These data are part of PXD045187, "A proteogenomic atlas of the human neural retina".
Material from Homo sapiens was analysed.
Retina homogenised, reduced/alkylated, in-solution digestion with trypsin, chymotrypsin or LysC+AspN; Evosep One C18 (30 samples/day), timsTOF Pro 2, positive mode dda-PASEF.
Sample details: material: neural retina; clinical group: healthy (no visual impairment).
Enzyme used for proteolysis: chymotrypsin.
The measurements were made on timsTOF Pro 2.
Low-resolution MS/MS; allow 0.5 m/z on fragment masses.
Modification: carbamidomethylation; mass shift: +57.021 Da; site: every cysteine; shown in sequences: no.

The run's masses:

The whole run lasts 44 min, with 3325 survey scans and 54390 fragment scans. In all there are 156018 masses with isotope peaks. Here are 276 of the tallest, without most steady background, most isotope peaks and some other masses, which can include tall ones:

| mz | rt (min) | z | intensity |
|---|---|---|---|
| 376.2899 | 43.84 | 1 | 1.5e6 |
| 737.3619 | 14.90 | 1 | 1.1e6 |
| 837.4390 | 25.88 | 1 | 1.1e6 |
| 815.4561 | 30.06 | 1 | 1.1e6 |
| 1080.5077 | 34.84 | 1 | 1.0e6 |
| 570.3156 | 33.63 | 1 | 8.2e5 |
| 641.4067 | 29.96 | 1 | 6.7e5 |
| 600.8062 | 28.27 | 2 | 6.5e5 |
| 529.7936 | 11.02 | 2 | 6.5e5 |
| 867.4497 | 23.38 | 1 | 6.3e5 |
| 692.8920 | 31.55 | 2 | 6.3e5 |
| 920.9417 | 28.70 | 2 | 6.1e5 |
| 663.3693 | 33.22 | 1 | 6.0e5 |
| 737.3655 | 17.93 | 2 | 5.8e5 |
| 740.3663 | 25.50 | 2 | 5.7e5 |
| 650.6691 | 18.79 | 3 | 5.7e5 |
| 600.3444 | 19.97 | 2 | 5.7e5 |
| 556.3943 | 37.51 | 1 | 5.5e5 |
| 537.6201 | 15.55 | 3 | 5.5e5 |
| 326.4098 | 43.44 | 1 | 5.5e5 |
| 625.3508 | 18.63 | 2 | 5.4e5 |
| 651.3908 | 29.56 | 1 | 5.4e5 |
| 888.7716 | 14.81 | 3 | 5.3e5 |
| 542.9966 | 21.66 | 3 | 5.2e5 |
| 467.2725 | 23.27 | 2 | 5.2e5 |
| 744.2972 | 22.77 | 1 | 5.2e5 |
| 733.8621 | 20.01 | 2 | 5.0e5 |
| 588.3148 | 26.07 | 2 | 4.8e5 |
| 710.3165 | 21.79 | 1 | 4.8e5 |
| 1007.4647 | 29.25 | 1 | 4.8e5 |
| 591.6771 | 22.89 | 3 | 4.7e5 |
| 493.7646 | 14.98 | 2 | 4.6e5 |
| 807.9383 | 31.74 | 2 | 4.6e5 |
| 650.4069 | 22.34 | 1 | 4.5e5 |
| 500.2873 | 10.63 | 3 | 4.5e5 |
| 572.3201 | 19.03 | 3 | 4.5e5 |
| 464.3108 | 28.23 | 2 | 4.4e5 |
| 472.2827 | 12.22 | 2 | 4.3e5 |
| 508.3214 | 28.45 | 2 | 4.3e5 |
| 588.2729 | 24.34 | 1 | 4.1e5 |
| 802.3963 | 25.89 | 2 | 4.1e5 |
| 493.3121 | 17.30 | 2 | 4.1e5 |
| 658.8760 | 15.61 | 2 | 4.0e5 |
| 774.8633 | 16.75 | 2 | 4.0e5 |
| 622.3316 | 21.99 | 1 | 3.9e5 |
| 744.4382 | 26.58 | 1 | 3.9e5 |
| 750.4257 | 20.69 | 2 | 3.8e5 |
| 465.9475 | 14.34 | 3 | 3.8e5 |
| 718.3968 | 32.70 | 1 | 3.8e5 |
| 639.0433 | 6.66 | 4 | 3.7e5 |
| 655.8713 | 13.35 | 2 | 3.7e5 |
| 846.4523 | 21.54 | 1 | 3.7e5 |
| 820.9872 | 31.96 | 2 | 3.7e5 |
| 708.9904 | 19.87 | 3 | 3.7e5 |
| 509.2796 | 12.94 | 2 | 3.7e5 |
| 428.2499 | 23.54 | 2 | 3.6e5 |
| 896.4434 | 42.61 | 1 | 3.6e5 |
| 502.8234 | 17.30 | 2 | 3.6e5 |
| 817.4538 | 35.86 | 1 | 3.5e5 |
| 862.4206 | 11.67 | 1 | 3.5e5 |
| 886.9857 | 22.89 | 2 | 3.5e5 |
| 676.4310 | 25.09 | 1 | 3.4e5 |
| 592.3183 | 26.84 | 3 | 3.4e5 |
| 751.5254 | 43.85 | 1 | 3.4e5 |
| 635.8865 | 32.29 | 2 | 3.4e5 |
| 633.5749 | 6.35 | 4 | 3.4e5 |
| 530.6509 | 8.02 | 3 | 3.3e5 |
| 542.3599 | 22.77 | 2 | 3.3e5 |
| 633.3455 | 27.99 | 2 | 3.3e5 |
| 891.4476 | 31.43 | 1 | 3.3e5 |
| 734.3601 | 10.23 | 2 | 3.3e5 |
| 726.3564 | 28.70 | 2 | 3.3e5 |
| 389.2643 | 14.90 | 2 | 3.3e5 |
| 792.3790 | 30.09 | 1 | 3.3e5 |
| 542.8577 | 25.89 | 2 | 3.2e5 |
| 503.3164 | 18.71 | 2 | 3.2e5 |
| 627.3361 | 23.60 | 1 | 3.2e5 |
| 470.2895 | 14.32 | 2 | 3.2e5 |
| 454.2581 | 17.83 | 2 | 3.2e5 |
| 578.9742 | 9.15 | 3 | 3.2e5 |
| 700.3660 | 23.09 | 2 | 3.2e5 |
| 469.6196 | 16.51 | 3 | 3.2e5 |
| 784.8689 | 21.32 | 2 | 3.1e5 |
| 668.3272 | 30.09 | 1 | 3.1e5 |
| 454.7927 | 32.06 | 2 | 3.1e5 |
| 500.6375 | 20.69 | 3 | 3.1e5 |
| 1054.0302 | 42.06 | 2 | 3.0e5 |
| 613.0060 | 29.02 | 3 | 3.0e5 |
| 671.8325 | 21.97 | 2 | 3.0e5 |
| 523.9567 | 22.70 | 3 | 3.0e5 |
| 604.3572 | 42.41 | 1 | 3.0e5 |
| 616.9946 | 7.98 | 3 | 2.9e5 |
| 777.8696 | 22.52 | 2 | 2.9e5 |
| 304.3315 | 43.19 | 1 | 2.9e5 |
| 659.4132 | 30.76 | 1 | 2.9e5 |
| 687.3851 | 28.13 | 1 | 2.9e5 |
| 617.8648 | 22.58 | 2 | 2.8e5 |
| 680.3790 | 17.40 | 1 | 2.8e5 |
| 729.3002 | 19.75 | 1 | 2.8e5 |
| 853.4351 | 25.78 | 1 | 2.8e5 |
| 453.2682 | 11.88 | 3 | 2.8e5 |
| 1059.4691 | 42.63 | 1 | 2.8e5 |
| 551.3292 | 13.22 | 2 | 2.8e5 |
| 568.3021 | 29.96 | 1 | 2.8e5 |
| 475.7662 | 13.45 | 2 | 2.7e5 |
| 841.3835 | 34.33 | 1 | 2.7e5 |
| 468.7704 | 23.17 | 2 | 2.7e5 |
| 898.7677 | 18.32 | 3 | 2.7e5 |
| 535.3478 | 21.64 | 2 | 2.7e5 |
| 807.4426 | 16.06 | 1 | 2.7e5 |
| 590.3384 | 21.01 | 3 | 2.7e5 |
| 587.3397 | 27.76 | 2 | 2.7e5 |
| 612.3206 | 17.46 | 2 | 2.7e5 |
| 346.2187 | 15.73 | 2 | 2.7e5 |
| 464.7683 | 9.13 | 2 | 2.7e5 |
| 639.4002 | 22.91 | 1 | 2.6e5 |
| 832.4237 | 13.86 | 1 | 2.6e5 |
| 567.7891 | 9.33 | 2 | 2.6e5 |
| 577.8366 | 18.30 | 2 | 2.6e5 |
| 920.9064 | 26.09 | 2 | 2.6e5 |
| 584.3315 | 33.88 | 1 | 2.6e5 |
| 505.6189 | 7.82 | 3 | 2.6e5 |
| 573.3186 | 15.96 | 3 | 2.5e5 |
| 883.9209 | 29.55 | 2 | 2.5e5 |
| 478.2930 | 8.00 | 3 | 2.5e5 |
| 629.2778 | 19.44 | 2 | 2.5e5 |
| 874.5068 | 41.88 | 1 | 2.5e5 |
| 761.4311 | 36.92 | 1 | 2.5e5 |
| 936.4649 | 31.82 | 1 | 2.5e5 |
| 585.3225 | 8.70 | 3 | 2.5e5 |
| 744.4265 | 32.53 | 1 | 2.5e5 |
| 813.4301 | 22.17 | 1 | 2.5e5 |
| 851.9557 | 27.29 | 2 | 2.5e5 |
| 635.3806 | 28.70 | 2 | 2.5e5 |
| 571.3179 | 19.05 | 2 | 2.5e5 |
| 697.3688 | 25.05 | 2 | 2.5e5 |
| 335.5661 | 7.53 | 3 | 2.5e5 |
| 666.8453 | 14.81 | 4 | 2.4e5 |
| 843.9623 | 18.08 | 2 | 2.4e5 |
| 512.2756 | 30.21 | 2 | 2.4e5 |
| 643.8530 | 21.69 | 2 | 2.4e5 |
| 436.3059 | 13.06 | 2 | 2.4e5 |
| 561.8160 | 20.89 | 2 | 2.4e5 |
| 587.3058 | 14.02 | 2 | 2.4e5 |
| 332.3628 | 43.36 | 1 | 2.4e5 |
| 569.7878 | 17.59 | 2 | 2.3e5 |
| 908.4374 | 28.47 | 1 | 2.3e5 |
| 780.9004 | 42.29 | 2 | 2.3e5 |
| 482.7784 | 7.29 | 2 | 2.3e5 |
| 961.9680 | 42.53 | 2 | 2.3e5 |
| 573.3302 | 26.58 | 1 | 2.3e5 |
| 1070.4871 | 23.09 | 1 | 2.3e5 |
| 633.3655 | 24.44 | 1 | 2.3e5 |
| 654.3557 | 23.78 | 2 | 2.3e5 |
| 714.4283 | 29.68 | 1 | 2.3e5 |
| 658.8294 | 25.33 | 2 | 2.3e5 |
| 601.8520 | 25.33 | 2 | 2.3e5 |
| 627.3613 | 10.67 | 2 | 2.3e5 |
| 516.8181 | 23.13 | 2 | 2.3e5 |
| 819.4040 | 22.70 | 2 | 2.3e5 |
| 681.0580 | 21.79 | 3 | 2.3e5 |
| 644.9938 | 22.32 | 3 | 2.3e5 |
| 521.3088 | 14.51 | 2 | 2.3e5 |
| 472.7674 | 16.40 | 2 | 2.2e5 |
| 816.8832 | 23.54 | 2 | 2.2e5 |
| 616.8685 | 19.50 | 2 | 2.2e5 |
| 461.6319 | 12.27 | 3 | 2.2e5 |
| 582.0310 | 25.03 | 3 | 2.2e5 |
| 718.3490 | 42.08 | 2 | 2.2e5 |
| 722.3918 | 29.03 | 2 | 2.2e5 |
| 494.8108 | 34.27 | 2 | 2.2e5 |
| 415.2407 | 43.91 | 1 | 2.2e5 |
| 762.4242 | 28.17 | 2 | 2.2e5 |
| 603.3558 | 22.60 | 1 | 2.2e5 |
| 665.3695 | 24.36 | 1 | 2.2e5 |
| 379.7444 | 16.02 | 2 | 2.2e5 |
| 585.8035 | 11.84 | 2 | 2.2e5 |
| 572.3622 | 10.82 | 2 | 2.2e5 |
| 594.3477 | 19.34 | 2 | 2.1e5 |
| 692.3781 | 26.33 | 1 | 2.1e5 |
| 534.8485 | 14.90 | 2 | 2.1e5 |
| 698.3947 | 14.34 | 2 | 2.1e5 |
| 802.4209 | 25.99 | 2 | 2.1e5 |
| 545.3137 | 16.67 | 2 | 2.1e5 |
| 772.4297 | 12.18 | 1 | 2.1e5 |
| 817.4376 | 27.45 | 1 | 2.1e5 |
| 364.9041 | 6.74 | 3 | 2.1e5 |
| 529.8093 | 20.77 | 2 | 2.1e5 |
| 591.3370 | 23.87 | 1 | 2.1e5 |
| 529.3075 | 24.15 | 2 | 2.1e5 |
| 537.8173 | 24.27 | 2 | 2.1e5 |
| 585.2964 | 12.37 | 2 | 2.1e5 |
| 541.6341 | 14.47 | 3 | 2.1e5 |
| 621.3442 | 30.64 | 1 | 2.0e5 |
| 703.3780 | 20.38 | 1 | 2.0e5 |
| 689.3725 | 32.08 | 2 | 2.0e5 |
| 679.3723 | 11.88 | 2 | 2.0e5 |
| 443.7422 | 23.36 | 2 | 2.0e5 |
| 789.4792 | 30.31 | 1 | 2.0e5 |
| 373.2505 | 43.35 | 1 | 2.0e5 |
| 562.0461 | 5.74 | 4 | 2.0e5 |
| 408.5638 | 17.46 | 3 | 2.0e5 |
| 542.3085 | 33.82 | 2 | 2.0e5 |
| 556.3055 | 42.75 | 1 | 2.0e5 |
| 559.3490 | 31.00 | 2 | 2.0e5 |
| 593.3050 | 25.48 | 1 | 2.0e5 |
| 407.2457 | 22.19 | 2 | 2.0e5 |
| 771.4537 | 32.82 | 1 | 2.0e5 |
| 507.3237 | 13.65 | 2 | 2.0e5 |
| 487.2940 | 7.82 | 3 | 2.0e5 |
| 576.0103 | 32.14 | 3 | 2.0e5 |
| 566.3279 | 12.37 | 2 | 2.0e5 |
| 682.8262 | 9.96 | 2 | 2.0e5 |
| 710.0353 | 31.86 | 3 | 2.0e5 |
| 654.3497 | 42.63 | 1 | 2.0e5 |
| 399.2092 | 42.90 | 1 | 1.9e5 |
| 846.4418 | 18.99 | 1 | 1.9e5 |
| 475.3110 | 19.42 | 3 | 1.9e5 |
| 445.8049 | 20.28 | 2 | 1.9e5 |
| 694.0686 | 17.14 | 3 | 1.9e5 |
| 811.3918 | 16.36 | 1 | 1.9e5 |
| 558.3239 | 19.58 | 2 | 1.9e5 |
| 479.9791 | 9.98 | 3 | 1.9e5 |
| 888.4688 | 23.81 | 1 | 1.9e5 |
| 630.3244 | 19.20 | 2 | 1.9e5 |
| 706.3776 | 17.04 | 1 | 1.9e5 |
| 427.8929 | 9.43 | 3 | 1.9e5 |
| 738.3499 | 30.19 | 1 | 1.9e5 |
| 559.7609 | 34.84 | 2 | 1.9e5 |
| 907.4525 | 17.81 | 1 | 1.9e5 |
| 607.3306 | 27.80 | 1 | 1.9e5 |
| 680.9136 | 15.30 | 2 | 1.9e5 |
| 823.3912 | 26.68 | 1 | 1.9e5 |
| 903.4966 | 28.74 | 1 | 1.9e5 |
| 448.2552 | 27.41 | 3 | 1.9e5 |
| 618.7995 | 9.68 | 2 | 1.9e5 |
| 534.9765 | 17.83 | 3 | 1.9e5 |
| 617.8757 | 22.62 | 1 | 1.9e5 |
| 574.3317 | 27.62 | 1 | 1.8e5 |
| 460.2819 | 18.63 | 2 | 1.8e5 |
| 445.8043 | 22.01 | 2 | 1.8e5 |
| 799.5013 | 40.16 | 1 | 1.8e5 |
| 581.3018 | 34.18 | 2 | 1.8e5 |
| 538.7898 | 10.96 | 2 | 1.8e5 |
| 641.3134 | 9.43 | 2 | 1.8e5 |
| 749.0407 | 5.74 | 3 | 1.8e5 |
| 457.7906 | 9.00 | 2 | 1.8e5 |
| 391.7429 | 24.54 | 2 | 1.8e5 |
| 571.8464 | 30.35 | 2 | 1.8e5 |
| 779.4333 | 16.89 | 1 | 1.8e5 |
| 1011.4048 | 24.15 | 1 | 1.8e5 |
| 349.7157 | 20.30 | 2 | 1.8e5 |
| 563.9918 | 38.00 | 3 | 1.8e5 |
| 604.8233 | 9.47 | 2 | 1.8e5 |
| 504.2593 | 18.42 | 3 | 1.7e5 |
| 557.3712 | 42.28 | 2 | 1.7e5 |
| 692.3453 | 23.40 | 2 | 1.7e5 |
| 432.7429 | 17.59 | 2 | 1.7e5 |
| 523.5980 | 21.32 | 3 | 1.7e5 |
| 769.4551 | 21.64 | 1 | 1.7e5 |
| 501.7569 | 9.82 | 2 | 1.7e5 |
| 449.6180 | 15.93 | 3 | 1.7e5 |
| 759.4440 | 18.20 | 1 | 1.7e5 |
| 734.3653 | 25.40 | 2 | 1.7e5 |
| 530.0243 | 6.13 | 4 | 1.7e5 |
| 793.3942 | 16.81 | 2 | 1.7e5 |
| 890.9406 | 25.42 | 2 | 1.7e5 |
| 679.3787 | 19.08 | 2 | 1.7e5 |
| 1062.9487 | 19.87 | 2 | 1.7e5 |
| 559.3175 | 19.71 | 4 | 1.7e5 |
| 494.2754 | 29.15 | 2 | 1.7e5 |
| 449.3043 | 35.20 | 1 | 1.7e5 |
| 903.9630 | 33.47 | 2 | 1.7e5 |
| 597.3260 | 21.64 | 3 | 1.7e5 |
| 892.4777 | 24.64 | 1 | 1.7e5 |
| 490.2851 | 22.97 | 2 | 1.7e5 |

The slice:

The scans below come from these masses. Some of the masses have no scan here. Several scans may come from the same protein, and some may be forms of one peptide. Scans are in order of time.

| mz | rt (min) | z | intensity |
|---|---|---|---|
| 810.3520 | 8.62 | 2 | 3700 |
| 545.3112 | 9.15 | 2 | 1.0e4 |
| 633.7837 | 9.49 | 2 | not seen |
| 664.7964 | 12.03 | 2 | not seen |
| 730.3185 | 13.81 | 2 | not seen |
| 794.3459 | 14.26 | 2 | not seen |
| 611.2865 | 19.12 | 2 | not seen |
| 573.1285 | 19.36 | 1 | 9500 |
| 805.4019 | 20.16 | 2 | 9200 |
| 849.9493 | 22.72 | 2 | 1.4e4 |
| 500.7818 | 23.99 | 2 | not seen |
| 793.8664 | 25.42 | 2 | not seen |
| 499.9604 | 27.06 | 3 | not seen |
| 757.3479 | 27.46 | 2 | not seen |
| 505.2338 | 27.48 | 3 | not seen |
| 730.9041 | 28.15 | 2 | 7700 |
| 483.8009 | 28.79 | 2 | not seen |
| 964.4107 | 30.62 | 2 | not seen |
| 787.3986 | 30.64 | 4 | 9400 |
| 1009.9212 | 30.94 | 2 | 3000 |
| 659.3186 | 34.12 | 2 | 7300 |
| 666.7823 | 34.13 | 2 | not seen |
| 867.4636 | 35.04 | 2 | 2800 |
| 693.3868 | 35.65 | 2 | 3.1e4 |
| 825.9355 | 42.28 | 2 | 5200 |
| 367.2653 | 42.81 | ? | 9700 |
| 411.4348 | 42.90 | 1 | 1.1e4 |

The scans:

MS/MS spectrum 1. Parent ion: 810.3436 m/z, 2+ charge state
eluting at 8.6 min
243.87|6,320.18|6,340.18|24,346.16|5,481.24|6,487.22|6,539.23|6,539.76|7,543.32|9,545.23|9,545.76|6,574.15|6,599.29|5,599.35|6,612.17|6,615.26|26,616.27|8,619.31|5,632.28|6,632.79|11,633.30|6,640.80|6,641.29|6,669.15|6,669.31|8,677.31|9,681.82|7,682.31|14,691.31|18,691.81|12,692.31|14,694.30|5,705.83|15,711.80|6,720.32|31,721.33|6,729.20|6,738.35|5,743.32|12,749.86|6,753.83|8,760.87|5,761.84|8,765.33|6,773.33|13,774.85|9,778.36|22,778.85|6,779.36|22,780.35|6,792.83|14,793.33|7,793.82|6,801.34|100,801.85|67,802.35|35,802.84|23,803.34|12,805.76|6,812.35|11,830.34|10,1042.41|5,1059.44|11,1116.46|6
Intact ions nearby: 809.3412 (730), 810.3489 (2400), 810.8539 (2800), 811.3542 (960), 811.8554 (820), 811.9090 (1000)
Proposed sequence: QM(+15.99)GSNKGASQAGM(+15.99)TGY (confident)
Source protein: Transgelin-3 (TAGLN3, Q9UI15)
Fragment assignments: 340.18 y3; 487.22 y4; 615.26 y6; 616.27 y6 13C; 691.31 a7 or b14++; 743.32 y7; 773.33 b8-NH3; 801.34 parent-H2O++; 812.35 y8-H2O; 830.34 y8; 1059.44 b11-NH3; 1116.46 b12-NH3

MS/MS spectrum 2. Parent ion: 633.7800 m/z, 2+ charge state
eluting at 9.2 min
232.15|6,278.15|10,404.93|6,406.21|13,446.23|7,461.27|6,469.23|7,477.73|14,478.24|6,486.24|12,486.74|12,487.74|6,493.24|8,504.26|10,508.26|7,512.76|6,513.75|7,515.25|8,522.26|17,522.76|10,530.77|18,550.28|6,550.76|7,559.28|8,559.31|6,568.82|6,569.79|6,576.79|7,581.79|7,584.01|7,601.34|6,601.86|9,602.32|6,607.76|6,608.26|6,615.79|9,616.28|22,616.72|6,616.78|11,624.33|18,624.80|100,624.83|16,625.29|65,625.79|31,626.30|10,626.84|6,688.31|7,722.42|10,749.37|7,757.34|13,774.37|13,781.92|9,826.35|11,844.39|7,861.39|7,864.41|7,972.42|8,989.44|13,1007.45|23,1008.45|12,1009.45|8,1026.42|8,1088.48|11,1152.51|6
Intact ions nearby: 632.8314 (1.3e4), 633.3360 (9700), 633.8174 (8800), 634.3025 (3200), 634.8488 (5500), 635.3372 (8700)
Proposed sequence: QMGSNKGASQAGM (confident)
Source protein: Transgelin-3 (TAGLN3, Q9UI15)
Fragment assignments: 232.15 a2; 278.15 y3; 406.21 y4; 493.24 y5; 504.26 y11++; 530.77 b11++; 559.28 b12++; 624.80 parent-H2O++; 749.37 y8; 757.34 b8-NH3; 774.37 b8; 844.39 b9-NH3; 861.39 b9; 972.42 b10-NH3; 989.44 b10; 1007.45 y11; 1008.45 y11 13C

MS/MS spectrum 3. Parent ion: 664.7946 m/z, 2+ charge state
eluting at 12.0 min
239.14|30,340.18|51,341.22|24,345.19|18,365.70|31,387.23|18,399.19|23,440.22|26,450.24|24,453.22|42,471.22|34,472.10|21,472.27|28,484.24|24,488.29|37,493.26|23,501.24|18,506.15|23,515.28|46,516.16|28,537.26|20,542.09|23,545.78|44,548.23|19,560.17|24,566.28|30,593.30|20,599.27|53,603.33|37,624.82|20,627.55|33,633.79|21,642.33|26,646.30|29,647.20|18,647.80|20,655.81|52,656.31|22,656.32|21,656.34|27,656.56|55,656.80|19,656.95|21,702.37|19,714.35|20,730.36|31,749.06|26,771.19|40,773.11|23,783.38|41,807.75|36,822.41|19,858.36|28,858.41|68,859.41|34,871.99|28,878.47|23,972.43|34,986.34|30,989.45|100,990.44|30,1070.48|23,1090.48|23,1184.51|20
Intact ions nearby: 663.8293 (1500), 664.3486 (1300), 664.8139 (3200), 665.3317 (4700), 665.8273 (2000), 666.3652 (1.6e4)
Proposed sequence: GSNKGASQAGMTGY (confident)
Source protein: Transgelin-3 (TAGLN3, Q9UI15)
Fragment assignments: 239.14 y2; 340.18 y3; 365.70 b8++; 387.23 b4; 453.22 y4-H2O; 471.22 y4; 515.28 b6; 545.78 b12++; 599.27 y6; 655.81 parent-H2O++; 702.37 a8; 730.36 b8; 783.38 b9-H2O; 858.41 b10; 859.41 b10 13C; 972.43 b11-NH3; 989.45 b11; 990.44 b11 13C; 1070.48 y11; 1090.48 b12; 1184.51 y12

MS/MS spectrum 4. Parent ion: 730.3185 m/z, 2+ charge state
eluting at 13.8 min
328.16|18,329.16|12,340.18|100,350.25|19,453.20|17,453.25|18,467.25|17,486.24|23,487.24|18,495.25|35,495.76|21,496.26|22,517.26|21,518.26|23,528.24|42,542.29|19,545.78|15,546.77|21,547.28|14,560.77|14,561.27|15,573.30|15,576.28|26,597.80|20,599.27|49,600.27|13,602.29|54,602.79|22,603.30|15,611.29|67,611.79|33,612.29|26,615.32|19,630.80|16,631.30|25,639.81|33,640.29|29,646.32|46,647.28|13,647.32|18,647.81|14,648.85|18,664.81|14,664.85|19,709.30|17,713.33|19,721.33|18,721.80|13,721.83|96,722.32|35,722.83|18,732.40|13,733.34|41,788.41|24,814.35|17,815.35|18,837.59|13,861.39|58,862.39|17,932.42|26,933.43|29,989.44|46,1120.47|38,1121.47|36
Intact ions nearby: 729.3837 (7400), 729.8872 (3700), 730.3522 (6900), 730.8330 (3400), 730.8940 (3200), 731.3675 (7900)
Relative to scan 3, this peptide measures about 131.05 Da heavier. The peaks in common include scan 3's y3 and y6. Moved by the same mass: that scan's b4 to 518.26 (b5 here), b6 to 646.32 (b7 here), b8 to 861.39 (b9 here), b10 to 989.44 (b11 here), b11 to 1120.47 (b12 here).
Proposed sequence: MGSNKGASQAGMTGY (confident)
Source protein: Transgelin-3 (TAGLN3, Q9UI15)
Fragment assignments: 340.18 y3; 453.20 y4-H2O; 495.25 b11++; 518.26 b5; 528.24 y5; 547.28 a6; 599.27 y6; 600.27 y6 13C; 611.29 b13++; 639.81 b14++; 646.32 b7; 647.28 b7 13C; 664.85 y14++; 709.30 y7-H2O; 721.33 parent-H2O++; 733.34 b8; 814.35 y8; 861.39 b9; 862.39 b9 13C; 932.42 b10; 989.44 b11; 1120.47 b12

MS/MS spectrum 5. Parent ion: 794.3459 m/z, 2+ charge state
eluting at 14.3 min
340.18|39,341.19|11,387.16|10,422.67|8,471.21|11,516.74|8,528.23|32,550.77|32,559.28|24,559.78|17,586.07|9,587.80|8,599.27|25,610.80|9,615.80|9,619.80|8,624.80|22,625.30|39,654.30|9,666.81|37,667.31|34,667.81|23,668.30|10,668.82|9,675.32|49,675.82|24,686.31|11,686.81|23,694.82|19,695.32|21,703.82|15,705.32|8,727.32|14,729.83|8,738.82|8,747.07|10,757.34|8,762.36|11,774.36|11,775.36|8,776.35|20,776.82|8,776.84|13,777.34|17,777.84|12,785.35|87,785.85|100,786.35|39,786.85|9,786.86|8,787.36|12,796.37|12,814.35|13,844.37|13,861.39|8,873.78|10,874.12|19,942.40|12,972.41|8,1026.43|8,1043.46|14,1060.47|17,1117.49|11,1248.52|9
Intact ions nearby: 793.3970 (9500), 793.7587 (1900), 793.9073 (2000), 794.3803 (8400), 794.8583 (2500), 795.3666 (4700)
Against scan 4, this peptide measures about 128.05 Da heavier. Recurring here: that scan's y3, y5, y6 and y8. Shifted by that mass: scan 4's b7 to 774.36 (b8 here), b8 to 861.39 (b9 here), b10 to 1060.47 (b11 here), b11 to 1117.49 (b12 here), b12 to 1248.52 (b13 here).
Proposed sequence: QMGSNKGASQAGMTGY (confident)
Source protein: Transgelin-3 (TAGLN3, Q9UI15)
Fragment assignments: 340.18 y3; 387.16 b4-NH3; 471.21 y4; 528.23 y5; 599.27 y6; 675.32 b14++ or a7; 686.31 b7-NH3; 727.32 y7; 757.34 b8-NH3; 774.36 b8; 785.35 parent-H2O++; 796.37 y8-H2O; 814.35 y8; 844.37 b9-NH3; 861.39 b9; 942.40 y10; 972.41 b10-NH3; 1043.46 b11-NH3; 1060.47 b11; 1117.49 b12; 1248.52 b13

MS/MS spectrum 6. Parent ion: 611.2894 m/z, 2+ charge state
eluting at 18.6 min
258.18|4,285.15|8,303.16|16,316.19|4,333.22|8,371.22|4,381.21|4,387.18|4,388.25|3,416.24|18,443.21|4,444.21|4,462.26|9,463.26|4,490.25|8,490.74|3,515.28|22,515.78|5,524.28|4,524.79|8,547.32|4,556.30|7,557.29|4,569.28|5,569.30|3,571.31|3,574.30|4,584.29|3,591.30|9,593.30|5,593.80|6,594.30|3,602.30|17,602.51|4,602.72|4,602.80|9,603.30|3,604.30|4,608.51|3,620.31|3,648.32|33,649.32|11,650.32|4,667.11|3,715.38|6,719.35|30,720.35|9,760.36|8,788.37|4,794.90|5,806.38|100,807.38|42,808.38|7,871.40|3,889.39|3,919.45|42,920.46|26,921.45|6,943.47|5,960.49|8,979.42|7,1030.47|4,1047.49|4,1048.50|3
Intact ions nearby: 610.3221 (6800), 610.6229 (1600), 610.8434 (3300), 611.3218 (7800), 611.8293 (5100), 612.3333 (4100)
Proposed sequence: SSQISAGEEKW (confident)
Source protein: Protein LYRIC (MTDH, Q86UE4)
Fragment assignments: 285.15 b3-H2O; 303.16 b3; 333.22 y2; 416.24 b4; 462.26 y3; 463.26 y3 13C; 515.28 y9-H2O++; 524.28 y9++; 556.30 b6-H2O; 591.30 y4; 602.30 parent-H2O++; 648.32 y5; 649.32 y5 13C; 719.35 y6; 720.35 y6 13C; 760.36 b8; 788.37 y7-H2O; 806.38 y7; 807.38 y7 13C; 871.40 b9-H2O; 889.39 b9; 919.45 y8; 920.46 y8 13C; 1030.47 y9-NH3; 1047.49 y9; 1048.50 y9 13C

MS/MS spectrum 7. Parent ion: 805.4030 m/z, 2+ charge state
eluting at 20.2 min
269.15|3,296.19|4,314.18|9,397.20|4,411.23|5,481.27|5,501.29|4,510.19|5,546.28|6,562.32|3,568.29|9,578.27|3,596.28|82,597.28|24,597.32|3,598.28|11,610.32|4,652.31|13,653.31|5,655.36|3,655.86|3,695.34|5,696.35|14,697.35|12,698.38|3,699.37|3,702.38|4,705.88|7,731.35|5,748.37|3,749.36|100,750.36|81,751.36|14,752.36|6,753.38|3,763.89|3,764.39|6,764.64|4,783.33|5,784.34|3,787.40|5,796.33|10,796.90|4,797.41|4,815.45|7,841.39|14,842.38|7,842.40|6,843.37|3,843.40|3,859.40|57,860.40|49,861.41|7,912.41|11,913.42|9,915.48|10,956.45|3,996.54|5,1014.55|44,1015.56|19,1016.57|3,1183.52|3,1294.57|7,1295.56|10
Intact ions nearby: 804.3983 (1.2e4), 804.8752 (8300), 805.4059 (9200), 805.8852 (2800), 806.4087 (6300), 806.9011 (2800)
Proposed sequence: VNKSGQSLTVPESTY (probable)
Source protein: Phosphoprotein associated with glycosphingolipid-enriched microdomains 1 (PAG1, Q9NWQ8)
Fragment assignments: 314.18 a3; 411.23 b4-H2O; 481.27 y4-H2O; 578.27 y5-H2O; 596.28 y5; 695.34 y6; 915.48 b9; 1014.55 b10; 1015.56 b10 13C

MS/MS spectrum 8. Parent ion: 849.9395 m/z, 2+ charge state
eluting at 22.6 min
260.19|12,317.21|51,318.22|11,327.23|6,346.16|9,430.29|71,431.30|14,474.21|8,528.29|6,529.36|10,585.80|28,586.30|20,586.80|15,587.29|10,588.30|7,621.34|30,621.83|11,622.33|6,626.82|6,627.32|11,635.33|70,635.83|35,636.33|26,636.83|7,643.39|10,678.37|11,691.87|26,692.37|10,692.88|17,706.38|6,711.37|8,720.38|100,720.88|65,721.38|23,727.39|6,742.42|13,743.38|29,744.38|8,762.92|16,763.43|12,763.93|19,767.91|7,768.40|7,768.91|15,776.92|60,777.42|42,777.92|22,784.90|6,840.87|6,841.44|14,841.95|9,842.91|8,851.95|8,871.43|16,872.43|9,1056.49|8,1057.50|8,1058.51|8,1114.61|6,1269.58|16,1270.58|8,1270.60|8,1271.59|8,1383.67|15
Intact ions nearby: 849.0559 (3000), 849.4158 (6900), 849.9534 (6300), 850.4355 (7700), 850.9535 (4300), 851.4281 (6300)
Proposed sequence: SEEQLRQGQNVIGLQ (confident)
Source protein: Transgelin-3 (TAGLN3, Q9UI15)
Fragment assignments: 260.19 y2; 317.21 y3; 346.16 b3; 430.29 y4; 431.30 y4 13C; 474.21 b4; 529.36 y5; 585.80 b10++; 587.29 b5; 635.33 b11++; 643.39 y6; 691.87 b12++; 720.38 b13++; 743.38 b6; 744.38 b6 13C; 776.92 b14++; 840.87 parent-H2O++; 871.43 b7; 872.43 b7 13C; 1056.49 b9; 1269.58 b11; 1270.58 b11 13C

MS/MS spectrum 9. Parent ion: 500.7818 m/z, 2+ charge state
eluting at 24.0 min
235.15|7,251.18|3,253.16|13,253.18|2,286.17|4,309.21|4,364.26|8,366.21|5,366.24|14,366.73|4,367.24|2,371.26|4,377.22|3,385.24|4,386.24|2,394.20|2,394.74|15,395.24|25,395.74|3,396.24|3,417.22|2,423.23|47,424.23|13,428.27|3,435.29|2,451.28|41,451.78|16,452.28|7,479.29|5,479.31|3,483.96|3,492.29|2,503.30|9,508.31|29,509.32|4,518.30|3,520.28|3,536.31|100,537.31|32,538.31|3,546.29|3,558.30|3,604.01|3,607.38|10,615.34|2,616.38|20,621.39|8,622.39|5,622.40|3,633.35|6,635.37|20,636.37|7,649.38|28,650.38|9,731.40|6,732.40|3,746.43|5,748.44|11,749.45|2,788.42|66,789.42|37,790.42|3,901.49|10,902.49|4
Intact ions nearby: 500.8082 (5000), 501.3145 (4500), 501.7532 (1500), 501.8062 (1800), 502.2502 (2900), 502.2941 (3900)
Proposed sequence: VLGDLHIPH (confident)
Source protein: Vacuolar protein sorting-associated protein 29 (VPS29, Q9UBQ0)
Fragment assignments: 235.15 y2-H2O; 253.16 y2; 366.24 y3; 385.24 b4; 394.74 y7++; 423.23 b8++; 451.28 y8++; 503.30 y4; 607.38 a6; 616.38 y5; 635.37 b6; 636.37 b6 13C; 731.40 y6; 732.40 y6 13C; 748.44 b7; 749.45 b7 13C; 788.42 y7; 789.42 y7 13C; 901.49 y8; 902.49 y8 13C

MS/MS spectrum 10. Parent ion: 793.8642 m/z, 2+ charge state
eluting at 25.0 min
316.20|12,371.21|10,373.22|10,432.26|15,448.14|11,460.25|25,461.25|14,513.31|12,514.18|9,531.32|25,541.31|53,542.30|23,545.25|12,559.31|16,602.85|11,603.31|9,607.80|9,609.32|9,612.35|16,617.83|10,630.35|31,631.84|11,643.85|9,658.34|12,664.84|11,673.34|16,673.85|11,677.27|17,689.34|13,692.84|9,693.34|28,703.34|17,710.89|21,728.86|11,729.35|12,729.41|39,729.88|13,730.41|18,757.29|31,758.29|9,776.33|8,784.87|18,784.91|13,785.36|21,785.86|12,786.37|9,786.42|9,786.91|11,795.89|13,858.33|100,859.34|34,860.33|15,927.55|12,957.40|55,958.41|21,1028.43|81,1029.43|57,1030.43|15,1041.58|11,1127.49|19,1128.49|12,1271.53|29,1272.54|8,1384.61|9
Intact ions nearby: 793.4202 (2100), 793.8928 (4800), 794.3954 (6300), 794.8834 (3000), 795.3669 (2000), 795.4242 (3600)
Proposed sequence: MALGSVAVTKDDGCY (confident)
Source protein: Transgelin-3 (TAGLN3, Q9UI15)
Fragment assignments: 316.20 b3; 373.22 b4; 432.26 a5; 460.25 b5; 514.18 y4; 531.32 a6; 541.31 b6-H2O; 542.30 b6-H2O 13C; 559.31 b6; 607.80 y11++; 612.35 b7-H2O; 630.35 b7; 692.84 y13++; 729.41 b8; 757.29 y6; 758.29 y6 13C; 784.87 parent-H2O++; 858.33 y7; 859.34 y7 13C; 957.40 y8; 958.41 y8 13C; 1028.43 y9; 1029.43 y9 13C; 1127.49 y10; 1128.49 y10 13C; 1271.53 y12; 1272.54 y12 13C; 1384.61 y13

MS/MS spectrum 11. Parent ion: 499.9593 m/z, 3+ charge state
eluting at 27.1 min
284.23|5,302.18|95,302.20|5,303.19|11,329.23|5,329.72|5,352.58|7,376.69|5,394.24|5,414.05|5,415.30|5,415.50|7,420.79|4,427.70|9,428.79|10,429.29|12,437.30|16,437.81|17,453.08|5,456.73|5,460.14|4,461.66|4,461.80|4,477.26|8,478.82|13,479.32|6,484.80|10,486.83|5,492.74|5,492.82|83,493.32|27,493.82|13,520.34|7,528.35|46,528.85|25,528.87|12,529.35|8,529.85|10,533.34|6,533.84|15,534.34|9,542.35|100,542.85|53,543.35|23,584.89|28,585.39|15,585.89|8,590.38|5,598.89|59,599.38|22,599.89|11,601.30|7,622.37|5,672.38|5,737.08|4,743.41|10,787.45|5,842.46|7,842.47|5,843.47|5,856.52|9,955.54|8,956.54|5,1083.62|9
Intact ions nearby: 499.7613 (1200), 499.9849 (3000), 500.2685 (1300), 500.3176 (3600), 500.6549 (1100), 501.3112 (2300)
Proposed sequence: KIGLIHGHQVIPW (confident)
Source protein: Vacuolar protein sorting-associated protein 29 (VPS29, Q9UBQ0)
Fragment assignments: 284.23 y2-H2O; 302.18 y2; 394.24 b4-H2O; 415.30 y3; 428.79 b8++; 492.82 b9++; 542.35 b10++; 598.89 b11++; 856.52 b8; 1083.62 b10

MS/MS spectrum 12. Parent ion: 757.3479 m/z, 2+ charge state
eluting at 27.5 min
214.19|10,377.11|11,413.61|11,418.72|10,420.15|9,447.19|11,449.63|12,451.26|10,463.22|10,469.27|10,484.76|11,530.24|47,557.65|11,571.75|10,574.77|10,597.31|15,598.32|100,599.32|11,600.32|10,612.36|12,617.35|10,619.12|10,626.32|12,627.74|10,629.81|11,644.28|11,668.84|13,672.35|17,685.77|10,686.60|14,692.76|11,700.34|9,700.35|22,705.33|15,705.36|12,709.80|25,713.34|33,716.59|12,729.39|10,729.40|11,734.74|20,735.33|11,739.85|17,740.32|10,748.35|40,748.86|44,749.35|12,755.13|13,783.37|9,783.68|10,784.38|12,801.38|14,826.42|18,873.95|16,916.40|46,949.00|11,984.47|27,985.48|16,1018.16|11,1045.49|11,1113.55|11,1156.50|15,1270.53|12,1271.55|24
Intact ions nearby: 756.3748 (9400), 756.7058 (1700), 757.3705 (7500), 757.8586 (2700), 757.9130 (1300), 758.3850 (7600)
Proposed sequence: DKNGDGTIDFREF (confident)
Source protein: Hippocalcin-like protein 4 (HPCAL4, Q9UM19) (or a close relative)
Fragment assignments: 451.26 y3; 530.24 b5; 598.32 y4; 599.32 y4 13C; 713.34 y5; 748.35 parent-H2O++; 783.37 b8-H2O; 784.38 b8-NH3; 801.38 b8; 826.42 y6; 916.40 b9; 984.47 y8; 985.48 y8 13C; 1045.49 b10-H2O; 1156.50 y10; 1270.53 y11

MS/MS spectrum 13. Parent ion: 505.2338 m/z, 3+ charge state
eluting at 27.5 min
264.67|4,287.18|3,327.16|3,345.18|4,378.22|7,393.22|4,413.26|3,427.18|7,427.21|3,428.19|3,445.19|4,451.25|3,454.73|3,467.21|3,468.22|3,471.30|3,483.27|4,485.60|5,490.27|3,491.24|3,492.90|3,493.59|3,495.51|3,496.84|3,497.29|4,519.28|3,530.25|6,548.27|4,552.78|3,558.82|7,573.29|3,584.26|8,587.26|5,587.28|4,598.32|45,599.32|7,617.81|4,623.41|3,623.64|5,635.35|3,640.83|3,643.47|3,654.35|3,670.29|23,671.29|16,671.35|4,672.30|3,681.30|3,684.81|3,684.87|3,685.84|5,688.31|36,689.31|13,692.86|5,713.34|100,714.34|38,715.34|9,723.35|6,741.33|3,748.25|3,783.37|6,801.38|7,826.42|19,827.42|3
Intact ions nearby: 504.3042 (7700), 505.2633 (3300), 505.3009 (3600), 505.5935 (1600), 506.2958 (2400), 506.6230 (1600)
Same neutral mass as scan 12, in a different charge state and at about the same time. Recurring here: that scan's b5, b8, y3, y4, y5 and y6.
Proposed sequence: DKNGDGTIDFREF (confident)
Source protein: Hippocalcin-like protein 4 (HPCAL4, Q9UM19) (or a close relative)
Fragment assignments: 451.25 y3; 530.25 b5; 587.26 b6; 598.32 y4; 599.32 y4 13C; 670.29 b7-H2O; 688.31 b7; 689.31 b7 13C; 713.34 y5; 714.34 y5 13C; 801.38 b8; 826.42 y6; 827.42 y6 13C

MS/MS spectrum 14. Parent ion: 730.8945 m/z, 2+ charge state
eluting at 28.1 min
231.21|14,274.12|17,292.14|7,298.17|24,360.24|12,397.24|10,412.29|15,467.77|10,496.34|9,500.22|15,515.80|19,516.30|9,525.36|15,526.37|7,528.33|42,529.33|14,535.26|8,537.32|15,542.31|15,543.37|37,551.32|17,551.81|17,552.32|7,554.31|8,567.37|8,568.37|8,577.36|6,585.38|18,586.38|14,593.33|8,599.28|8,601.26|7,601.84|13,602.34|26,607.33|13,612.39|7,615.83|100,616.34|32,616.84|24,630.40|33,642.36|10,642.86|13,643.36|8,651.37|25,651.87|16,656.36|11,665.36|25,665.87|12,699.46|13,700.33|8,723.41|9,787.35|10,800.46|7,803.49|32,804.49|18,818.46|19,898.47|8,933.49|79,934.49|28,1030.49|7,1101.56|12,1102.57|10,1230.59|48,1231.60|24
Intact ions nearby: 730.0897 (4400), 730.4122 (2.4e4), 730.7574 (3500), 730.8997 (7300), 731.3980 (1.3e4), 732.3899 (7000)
Proposed sequence: SLKTISTSDPAEVL (confident)
Source protein: Protein LYRIC (MTDH, Q86UE4)
Fragment assignments: 231.21 y2; 360.24 y3; 412.29 b4-H2O; 515.80 b10++; 525.36 b5-H2O; 528.33 y5; 529.33 y5 13C; 543.37 b5; 551.32 b11++; 602.34 a6; 612.39 b6-H2O; 615.83 b12++; 630.40 b6; 643.36 y6; 665.36 b13++; 800.46 b8-H2O; 818.46 b8; 933.49 b9; 934.49 b9 13C; 1030.49 b10; 1101.56 b11; 1102.57 b11 13C; 1230.59 b12; 1231.60 b12 13C

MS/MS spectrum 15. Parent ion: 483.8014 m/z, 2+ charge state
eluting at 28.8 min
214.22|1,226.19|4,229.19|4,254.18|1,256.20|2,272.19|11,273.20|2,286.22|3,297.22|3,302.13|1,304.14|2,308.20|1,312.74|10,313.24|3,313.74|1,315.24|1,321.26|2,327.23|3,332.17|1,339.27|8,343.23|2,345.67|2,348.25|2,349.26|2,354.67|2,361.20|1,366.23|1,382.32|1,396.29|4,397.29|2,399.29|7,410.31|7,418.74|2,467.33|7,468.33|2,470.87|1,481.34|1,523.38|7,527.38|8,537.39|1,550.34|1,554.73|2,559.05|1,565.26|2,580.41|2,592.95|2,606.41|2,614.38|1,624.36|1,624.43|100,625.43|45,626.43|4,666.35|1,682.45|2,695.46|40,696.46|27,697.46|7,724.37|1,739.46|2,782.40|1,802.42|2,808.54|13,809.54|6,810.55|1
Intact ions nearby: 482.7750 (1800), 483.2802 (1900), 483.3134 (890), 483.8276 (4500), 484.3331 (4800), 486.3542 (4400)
Proposed sequence: SALAPKIGPL (confident)
Source protein: Large ribosomal subunit protein uL11 (RPL12, P30050)
Fragment assignments: 229.19 y2; 272.19 b3; 286.22 y3; 312.74 y6++; 399.29 y4; 527.38 y5; 606.41 y6-H2O; 624.43 y6; 625.43 y6 13C; 695.46 y7; 808.54 y8; 809.54 y8 13C

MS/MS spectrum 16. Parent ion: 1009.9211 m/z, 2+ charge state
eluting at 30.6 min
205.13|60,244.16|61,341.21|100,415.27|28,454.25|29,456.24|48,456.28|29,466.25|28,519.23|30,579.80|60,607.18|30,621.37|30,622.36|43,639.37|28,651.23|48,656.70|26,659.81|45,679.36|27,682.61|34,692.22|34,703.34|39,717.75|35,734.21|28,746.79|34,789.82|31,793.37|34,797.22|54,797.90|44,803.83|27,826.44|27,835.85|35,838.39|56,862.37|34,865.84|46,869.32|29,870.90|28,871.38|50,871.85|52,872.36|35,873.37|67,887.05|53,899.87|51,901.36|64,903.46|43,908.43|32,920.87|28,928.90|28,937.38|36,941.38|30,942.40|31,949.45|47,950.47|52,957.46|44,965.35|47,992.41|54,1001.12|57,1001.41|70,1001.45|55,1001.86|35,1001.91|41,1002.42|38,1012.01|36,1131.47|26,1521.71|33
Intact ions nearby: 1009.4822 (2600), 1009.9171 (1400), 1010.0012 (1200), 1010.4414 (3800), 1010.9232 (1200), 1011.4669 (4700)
Proposed sequence: no peptide assigned

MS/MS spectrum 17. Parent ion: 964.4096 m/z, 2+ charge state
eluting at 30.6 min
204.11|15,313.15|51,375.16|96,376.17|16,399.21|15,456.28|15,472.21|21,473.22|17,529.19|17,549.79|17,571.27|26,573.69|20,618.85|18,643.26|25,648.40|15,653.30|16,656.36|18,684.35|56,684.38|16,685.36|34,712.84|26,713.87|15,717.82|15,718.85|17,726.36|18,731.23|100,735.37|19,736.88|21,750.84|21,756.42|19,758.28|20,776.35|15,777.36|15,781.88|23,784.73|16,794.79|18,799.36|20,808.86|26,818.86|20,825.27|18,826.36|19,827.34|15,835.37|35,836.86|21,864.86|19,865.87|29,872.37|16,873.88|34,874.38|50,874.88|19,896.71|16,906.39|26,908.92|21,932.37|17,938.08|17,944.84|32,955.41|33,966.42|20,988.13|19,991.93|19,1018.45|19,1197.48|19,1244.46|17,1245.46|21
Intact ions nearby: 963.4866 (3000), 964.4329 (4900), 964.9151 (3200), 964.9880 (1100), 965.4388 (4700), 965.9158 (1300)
Proposed sequence: VCDPVLGDKWDGEGSMY (confident)
Source protein: Pyridoxal kinase (PDXK, O00764)
Fragment assignments: 313.15 y2; 375.16 b3; 376.17 b3 13C; 472.21 b4; 571.27 b5; 643.26 y6; 656.36 a6; 684.35 b6; 758.28 y7; 873.88 b16++; 955.41 parent-H2O++; 966.42 b9-H2O; 1244.46 y11

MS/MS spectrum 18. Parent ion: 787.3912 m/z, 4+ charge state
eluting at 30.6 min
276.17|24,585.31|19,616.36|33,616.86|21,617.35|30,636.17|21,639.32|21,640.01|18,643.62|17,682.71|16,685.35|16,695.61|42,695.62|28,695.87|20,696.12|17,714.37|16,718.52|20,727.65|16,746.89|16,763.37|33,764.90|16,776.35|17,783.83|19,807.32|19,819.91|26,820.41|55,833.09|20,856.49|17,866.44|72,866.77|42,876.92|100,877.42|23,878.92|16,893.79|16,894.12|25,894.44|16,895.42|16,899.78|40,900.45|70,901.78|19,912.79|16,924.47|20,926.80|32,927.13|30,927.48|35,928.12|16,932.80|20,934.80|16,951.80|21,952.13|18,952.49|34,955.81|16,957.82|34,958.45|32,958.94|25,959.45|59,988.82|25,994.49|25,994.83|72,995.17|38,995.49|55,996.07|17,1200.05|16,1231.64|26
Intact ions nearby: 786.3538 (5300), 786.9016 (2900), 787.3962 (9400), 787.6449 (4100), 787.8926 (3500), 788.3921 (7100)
Proposed sequence: AGDVHIVRGDFDENLNYPEQKVVTVGQF (probable)
Source protein: Vacuolar protein sorting-associated protein 29 (VPS29, Q9UBQ0)
Fragment assignments: 276.17 y2-H2O; 616.36 y11++; 763.37 b14++; 819.91 b15++; 866.44 b23+++; 876.92 b16++; 877.42 y8; 952.13 b26+++; 958.45 b17++; 994.83 b27+++; 1200.05 b21++; 1231.64 y11

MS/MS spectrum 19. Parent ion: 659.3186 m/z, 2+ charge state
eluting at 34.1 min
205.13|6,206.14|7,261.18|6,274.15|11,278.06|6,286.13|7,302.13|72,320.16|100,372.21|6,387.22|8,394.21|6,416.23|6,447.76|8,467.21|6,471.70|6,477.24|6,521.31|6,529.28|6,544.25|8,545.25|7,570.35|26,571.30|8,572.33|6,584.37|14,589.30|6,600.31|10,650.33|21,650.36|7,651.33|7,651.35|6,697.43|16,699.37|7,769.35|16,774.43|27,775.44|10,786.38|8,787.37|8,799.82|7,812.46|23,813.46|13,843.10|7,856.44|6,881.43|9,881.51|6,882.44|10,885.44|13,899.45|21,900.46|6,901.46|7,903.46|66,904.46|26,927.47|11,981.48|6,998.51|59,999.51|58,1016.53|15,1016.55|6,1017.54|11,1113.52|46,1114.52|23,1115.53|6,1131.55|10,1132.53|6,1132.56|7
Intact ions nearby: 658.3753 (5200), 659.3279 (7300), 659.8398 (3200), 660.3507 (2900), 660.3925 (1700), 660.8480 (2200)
Proposed sequence: DADLENKLVDW (confident)
Source protein: Transgelin-3 (TAGLN3, Q9UI15)
Fragment assignments: 205.13 y1; 274.15 a3; 302.13 b3; 320.16 y2; 387.22 a4; 544.25 b5; 650.33 parent-H2O++; 769.35 b7-NH3; 774.43 y6; 775.44 y6 13C; 786.38 b7; 881.43 b8-H2O; 882.44 b8-NH3; 885.44 y7-H2O; 899.45 b8; 900.46 b8 13C; 903.46 y7; 904.46 y7 13C; 981.48 b9-NH3; 998.51 b9; 1016.53 y8; 1113.52 b10; 1131.55 y9; 1132.53 y9 13C

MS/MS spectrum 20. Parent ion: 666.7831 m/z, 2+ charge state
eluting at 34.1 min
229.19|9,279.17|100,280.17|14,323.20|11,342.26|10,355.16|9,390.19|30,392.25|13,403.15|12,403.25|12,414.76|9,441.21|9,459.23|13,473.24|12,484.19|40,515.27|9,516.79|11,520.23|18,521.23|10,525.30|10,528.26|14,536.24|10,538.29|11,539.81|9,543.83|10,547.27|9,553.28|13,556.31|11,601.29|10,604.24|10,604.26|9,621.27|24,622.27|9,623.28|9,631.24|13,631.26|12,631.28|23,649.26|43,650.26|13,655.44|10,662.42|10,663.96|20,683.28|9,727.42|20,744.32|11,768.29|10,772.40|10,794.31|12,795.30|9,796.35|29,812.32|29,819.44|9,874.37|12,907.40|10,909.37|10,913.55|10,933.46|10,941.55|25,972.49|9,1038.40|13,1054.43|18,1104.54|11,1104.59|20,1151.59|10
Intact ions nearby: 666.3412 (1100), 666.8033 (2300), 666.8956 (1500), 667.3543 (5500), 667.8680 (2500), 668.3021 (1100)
Proposed sequence: unknown

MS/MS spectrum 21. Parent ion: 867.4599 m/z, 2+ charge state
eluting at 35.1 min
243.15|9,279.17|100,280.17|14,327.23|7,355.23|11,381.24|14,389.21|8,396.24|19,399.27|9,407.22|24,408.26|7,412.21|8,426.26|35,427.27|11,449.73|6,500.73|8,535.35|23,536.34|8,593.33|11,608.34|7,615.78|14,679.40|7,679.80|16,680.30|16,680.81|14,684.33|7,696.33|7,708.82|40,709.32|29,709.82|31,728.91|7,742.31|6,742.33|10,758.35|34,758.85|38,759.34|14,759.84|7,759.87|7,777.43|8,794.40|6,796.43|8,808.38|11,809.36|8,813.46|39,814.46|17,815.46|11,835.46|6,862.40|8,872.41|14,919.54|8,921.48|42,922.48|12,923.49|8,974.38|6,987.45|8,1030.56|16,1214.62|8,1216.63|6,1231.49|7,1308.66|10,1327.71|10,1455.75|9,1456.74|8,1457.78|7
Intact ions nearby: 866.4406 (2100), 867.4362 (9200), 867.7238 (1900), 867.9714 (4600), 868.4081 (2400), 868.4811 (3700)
Proposed sequence: GSPLAPVGNQPPVLQPY (probable)
Source protein: Protein transport protein Sec24C (SEC24C, P53992)
Fragment assignments: 279.17 y2; 327.23 a4; 355.23 b4; 389.21 y3-H2O; 407.22 y3; 426.26 b5; 427.27 b5 13C; 679.40 b8; 796.43 y7-NH3; 813.46 y7; 814.46 y7 13C; 921.48 b10; 922.48 b10 13C; 1214.62 b13; 1308.66 y12; 1327.71 b14; 1455.75 b15; 1456.74 b15 13C

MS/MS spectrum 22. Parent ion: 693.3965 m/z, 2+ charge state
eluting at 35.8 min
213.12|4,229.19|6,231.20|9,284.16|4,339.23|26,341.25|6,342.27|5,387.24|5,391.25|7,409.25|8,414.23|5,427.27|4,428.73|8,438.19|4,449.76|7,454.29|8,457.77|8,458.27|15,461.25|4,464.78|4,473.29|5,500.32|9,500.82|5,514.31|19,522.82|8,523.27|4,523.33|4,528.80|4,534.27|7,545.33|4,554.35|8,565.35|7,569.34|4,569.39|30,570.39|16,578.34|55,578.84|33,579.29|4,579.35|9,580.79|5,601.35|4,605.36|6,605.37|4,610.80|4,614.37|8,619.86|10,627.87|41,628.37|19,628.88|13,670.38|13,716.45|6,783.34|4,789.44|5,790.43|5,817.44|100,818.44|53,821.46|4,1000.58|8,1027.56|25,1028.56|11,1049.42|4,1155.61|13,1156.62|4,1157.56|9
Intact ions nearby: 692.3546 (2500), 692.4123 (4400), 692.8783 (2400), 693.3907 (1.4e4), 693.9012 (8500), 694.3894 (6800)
Proposed sequence: VGNRAATFPLQVL (confident)
Source protein: Pyridoxal kinase (PDXK, O00764)
Fragment assignments: 213.12 y2-H2O; 231.20 y2; 341.25 y3-H2O; 409.25 b4-H2O; 427.27 b4; 454.29 y4-H2O; 457.77 b9++; 514.31 b10++; 569.39 y5; 578.34 b11++; 627.87 b12++; 670.38 b7; 716.45 y6; 789.44 a8; 817.44 y7 or b8; 1027.56 b10; 1028.56 b10 13C; 1155.61 b11; 1156.62 b11 13C

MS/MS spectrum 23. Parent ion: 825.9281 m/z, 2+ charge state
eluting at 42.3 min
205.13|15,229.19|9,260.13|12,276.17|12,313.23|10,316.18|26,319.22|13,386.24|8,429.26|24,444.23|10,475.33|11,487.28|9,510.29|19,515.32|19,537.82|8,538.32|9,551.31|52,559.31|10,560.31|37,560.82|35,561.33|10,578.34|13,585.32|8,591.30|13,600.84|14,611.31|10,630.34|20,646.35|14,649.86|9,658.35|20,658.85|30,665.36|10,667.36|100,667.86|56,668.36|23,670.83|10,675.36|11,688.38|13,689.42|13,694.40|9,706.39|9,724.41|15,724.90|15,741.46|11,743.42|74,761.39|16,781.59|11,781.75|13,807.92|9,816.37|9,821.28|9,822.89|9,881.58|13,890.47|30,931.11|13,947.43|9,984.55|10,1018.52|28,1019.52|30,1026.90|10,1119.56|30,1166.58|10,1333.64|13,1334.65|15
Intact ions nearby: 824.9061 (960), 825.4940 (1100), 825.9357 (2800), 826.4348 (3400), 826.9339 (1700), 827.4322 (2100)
Proposed sequence: GVRTTDIFQTVDLW (confident)
Source protein: Transgelin-3 (TAGLN3, Q9UI15)
Fragment assignments: 205.13 y1; 313.23 b3; 386.24 a4; 487.28 a5; 515.32 b5; 560.31 b10++; 630.34 b6; 667.36 b12++; 743.42 b7; 761.39 y6; 890.47 b8; 1018.52 b9; 1119.56 b10; 1333.64 b12

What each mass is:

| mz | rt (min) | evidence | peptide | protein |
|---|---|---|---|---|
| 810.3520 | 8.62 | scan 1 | QM(+15.99)GSNKGASQAGM(+15.99)TGY | TAGLN3 |
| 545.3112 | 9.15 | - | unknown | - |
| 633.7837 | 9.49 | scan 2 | QMGSNKGASQAGM | TAGLN3 |
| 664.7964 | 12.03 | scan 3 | GSNKGASQAGMTGY | TAGLN3 |
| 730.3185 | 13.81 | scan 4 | MGSNKGASQAGMTGY | TAGLN3 |
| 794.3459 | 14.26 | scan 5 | QMGSNKGASQAGMTGY | TAGLN3 |
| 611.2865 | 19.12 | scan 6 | SSQISAGEEKW | MTDH |
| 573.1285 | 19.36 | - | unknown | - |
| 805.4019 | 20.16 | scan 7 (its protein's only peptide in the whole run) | VNKSGQSLTVPESTY | PAG1 (rests on one peptide) |
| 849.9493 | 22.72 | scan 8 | SEEQLRQGQNVIGLQ | TAGLN3 |
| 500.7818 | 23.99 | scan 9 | VLGDLHIPH | VPS29 |
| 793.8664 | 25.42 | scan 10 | MALGSVAVTKDDGCY | TAGLN3 |
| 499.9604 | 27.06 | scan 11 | KIGLIHGHQVIPW | VPS29 |
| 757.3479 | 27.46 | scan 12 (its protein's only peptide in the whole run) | DKNGDGTIDFREF | HPCAL4 (or a close relative) (rests on one peptide) |
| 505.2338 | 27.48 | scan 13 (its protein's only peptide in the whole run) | DKNGDGTIDFREF | HPCAL4 (or a close relative) (rests on one peptide) |
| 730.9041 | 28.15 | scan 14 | SLKTISTSDPAEVL | MTDH |
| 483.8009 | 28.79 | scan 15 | SALAPKIGPL | RPL12 |
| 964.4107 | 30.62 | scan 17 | VCDPVLGDKWDGEGSMY | PDXK |
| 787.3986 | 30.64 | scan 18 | AGDVHIVRGDFDENLNYPEQKVVTVGQF | VPS29 |
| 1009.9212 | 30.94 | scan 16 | unknown | - |
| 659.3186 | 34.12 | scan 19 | DADLENKLVDW | TAGLN3 |
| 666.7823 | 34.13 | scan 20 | unknown | - |
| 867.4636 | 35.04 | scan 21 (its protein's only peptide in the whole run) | GSPLAPVGNQPPVLQPY | SEC24C (rests on one peptide) |
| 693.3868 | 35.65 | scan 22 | VGNRAATFPLQVL | PDXK |
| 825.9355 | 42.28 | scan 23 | GVRTTDIFQTVDLW | TAGLN3 |
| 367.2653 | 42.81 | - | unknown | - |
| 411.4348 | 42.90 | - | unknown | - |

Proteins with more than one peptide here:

- Scans 1, 2, 3, 4, 5, 8, 10, 19 and 23: 8 peptides of Transgelin-3 (TAGLN3, Q9UI15). These scans cover residues 23-33, 104-117, 130-144 and 163-192 of its 199 residues.
- Scans 6 and 14: 2 peptides of Protein LYRIC (MTDH, Q86UE4). These scans cover residues 294-304 and 489-502 of its 582 residues.
- Scans 9, 11 and 18: 3 peptides of Vacuolar protein sorting-associated protein 29 (VPS29, Q9UBQ0). These scans cover residues 5-13 and 53-93 of its 182 residues.
- Scans 17 and 22: 2 peptides of Pyridoxal kinase (PDXK, O00764). These scans cover residues 19-31 and 111-127 of its 312 residues.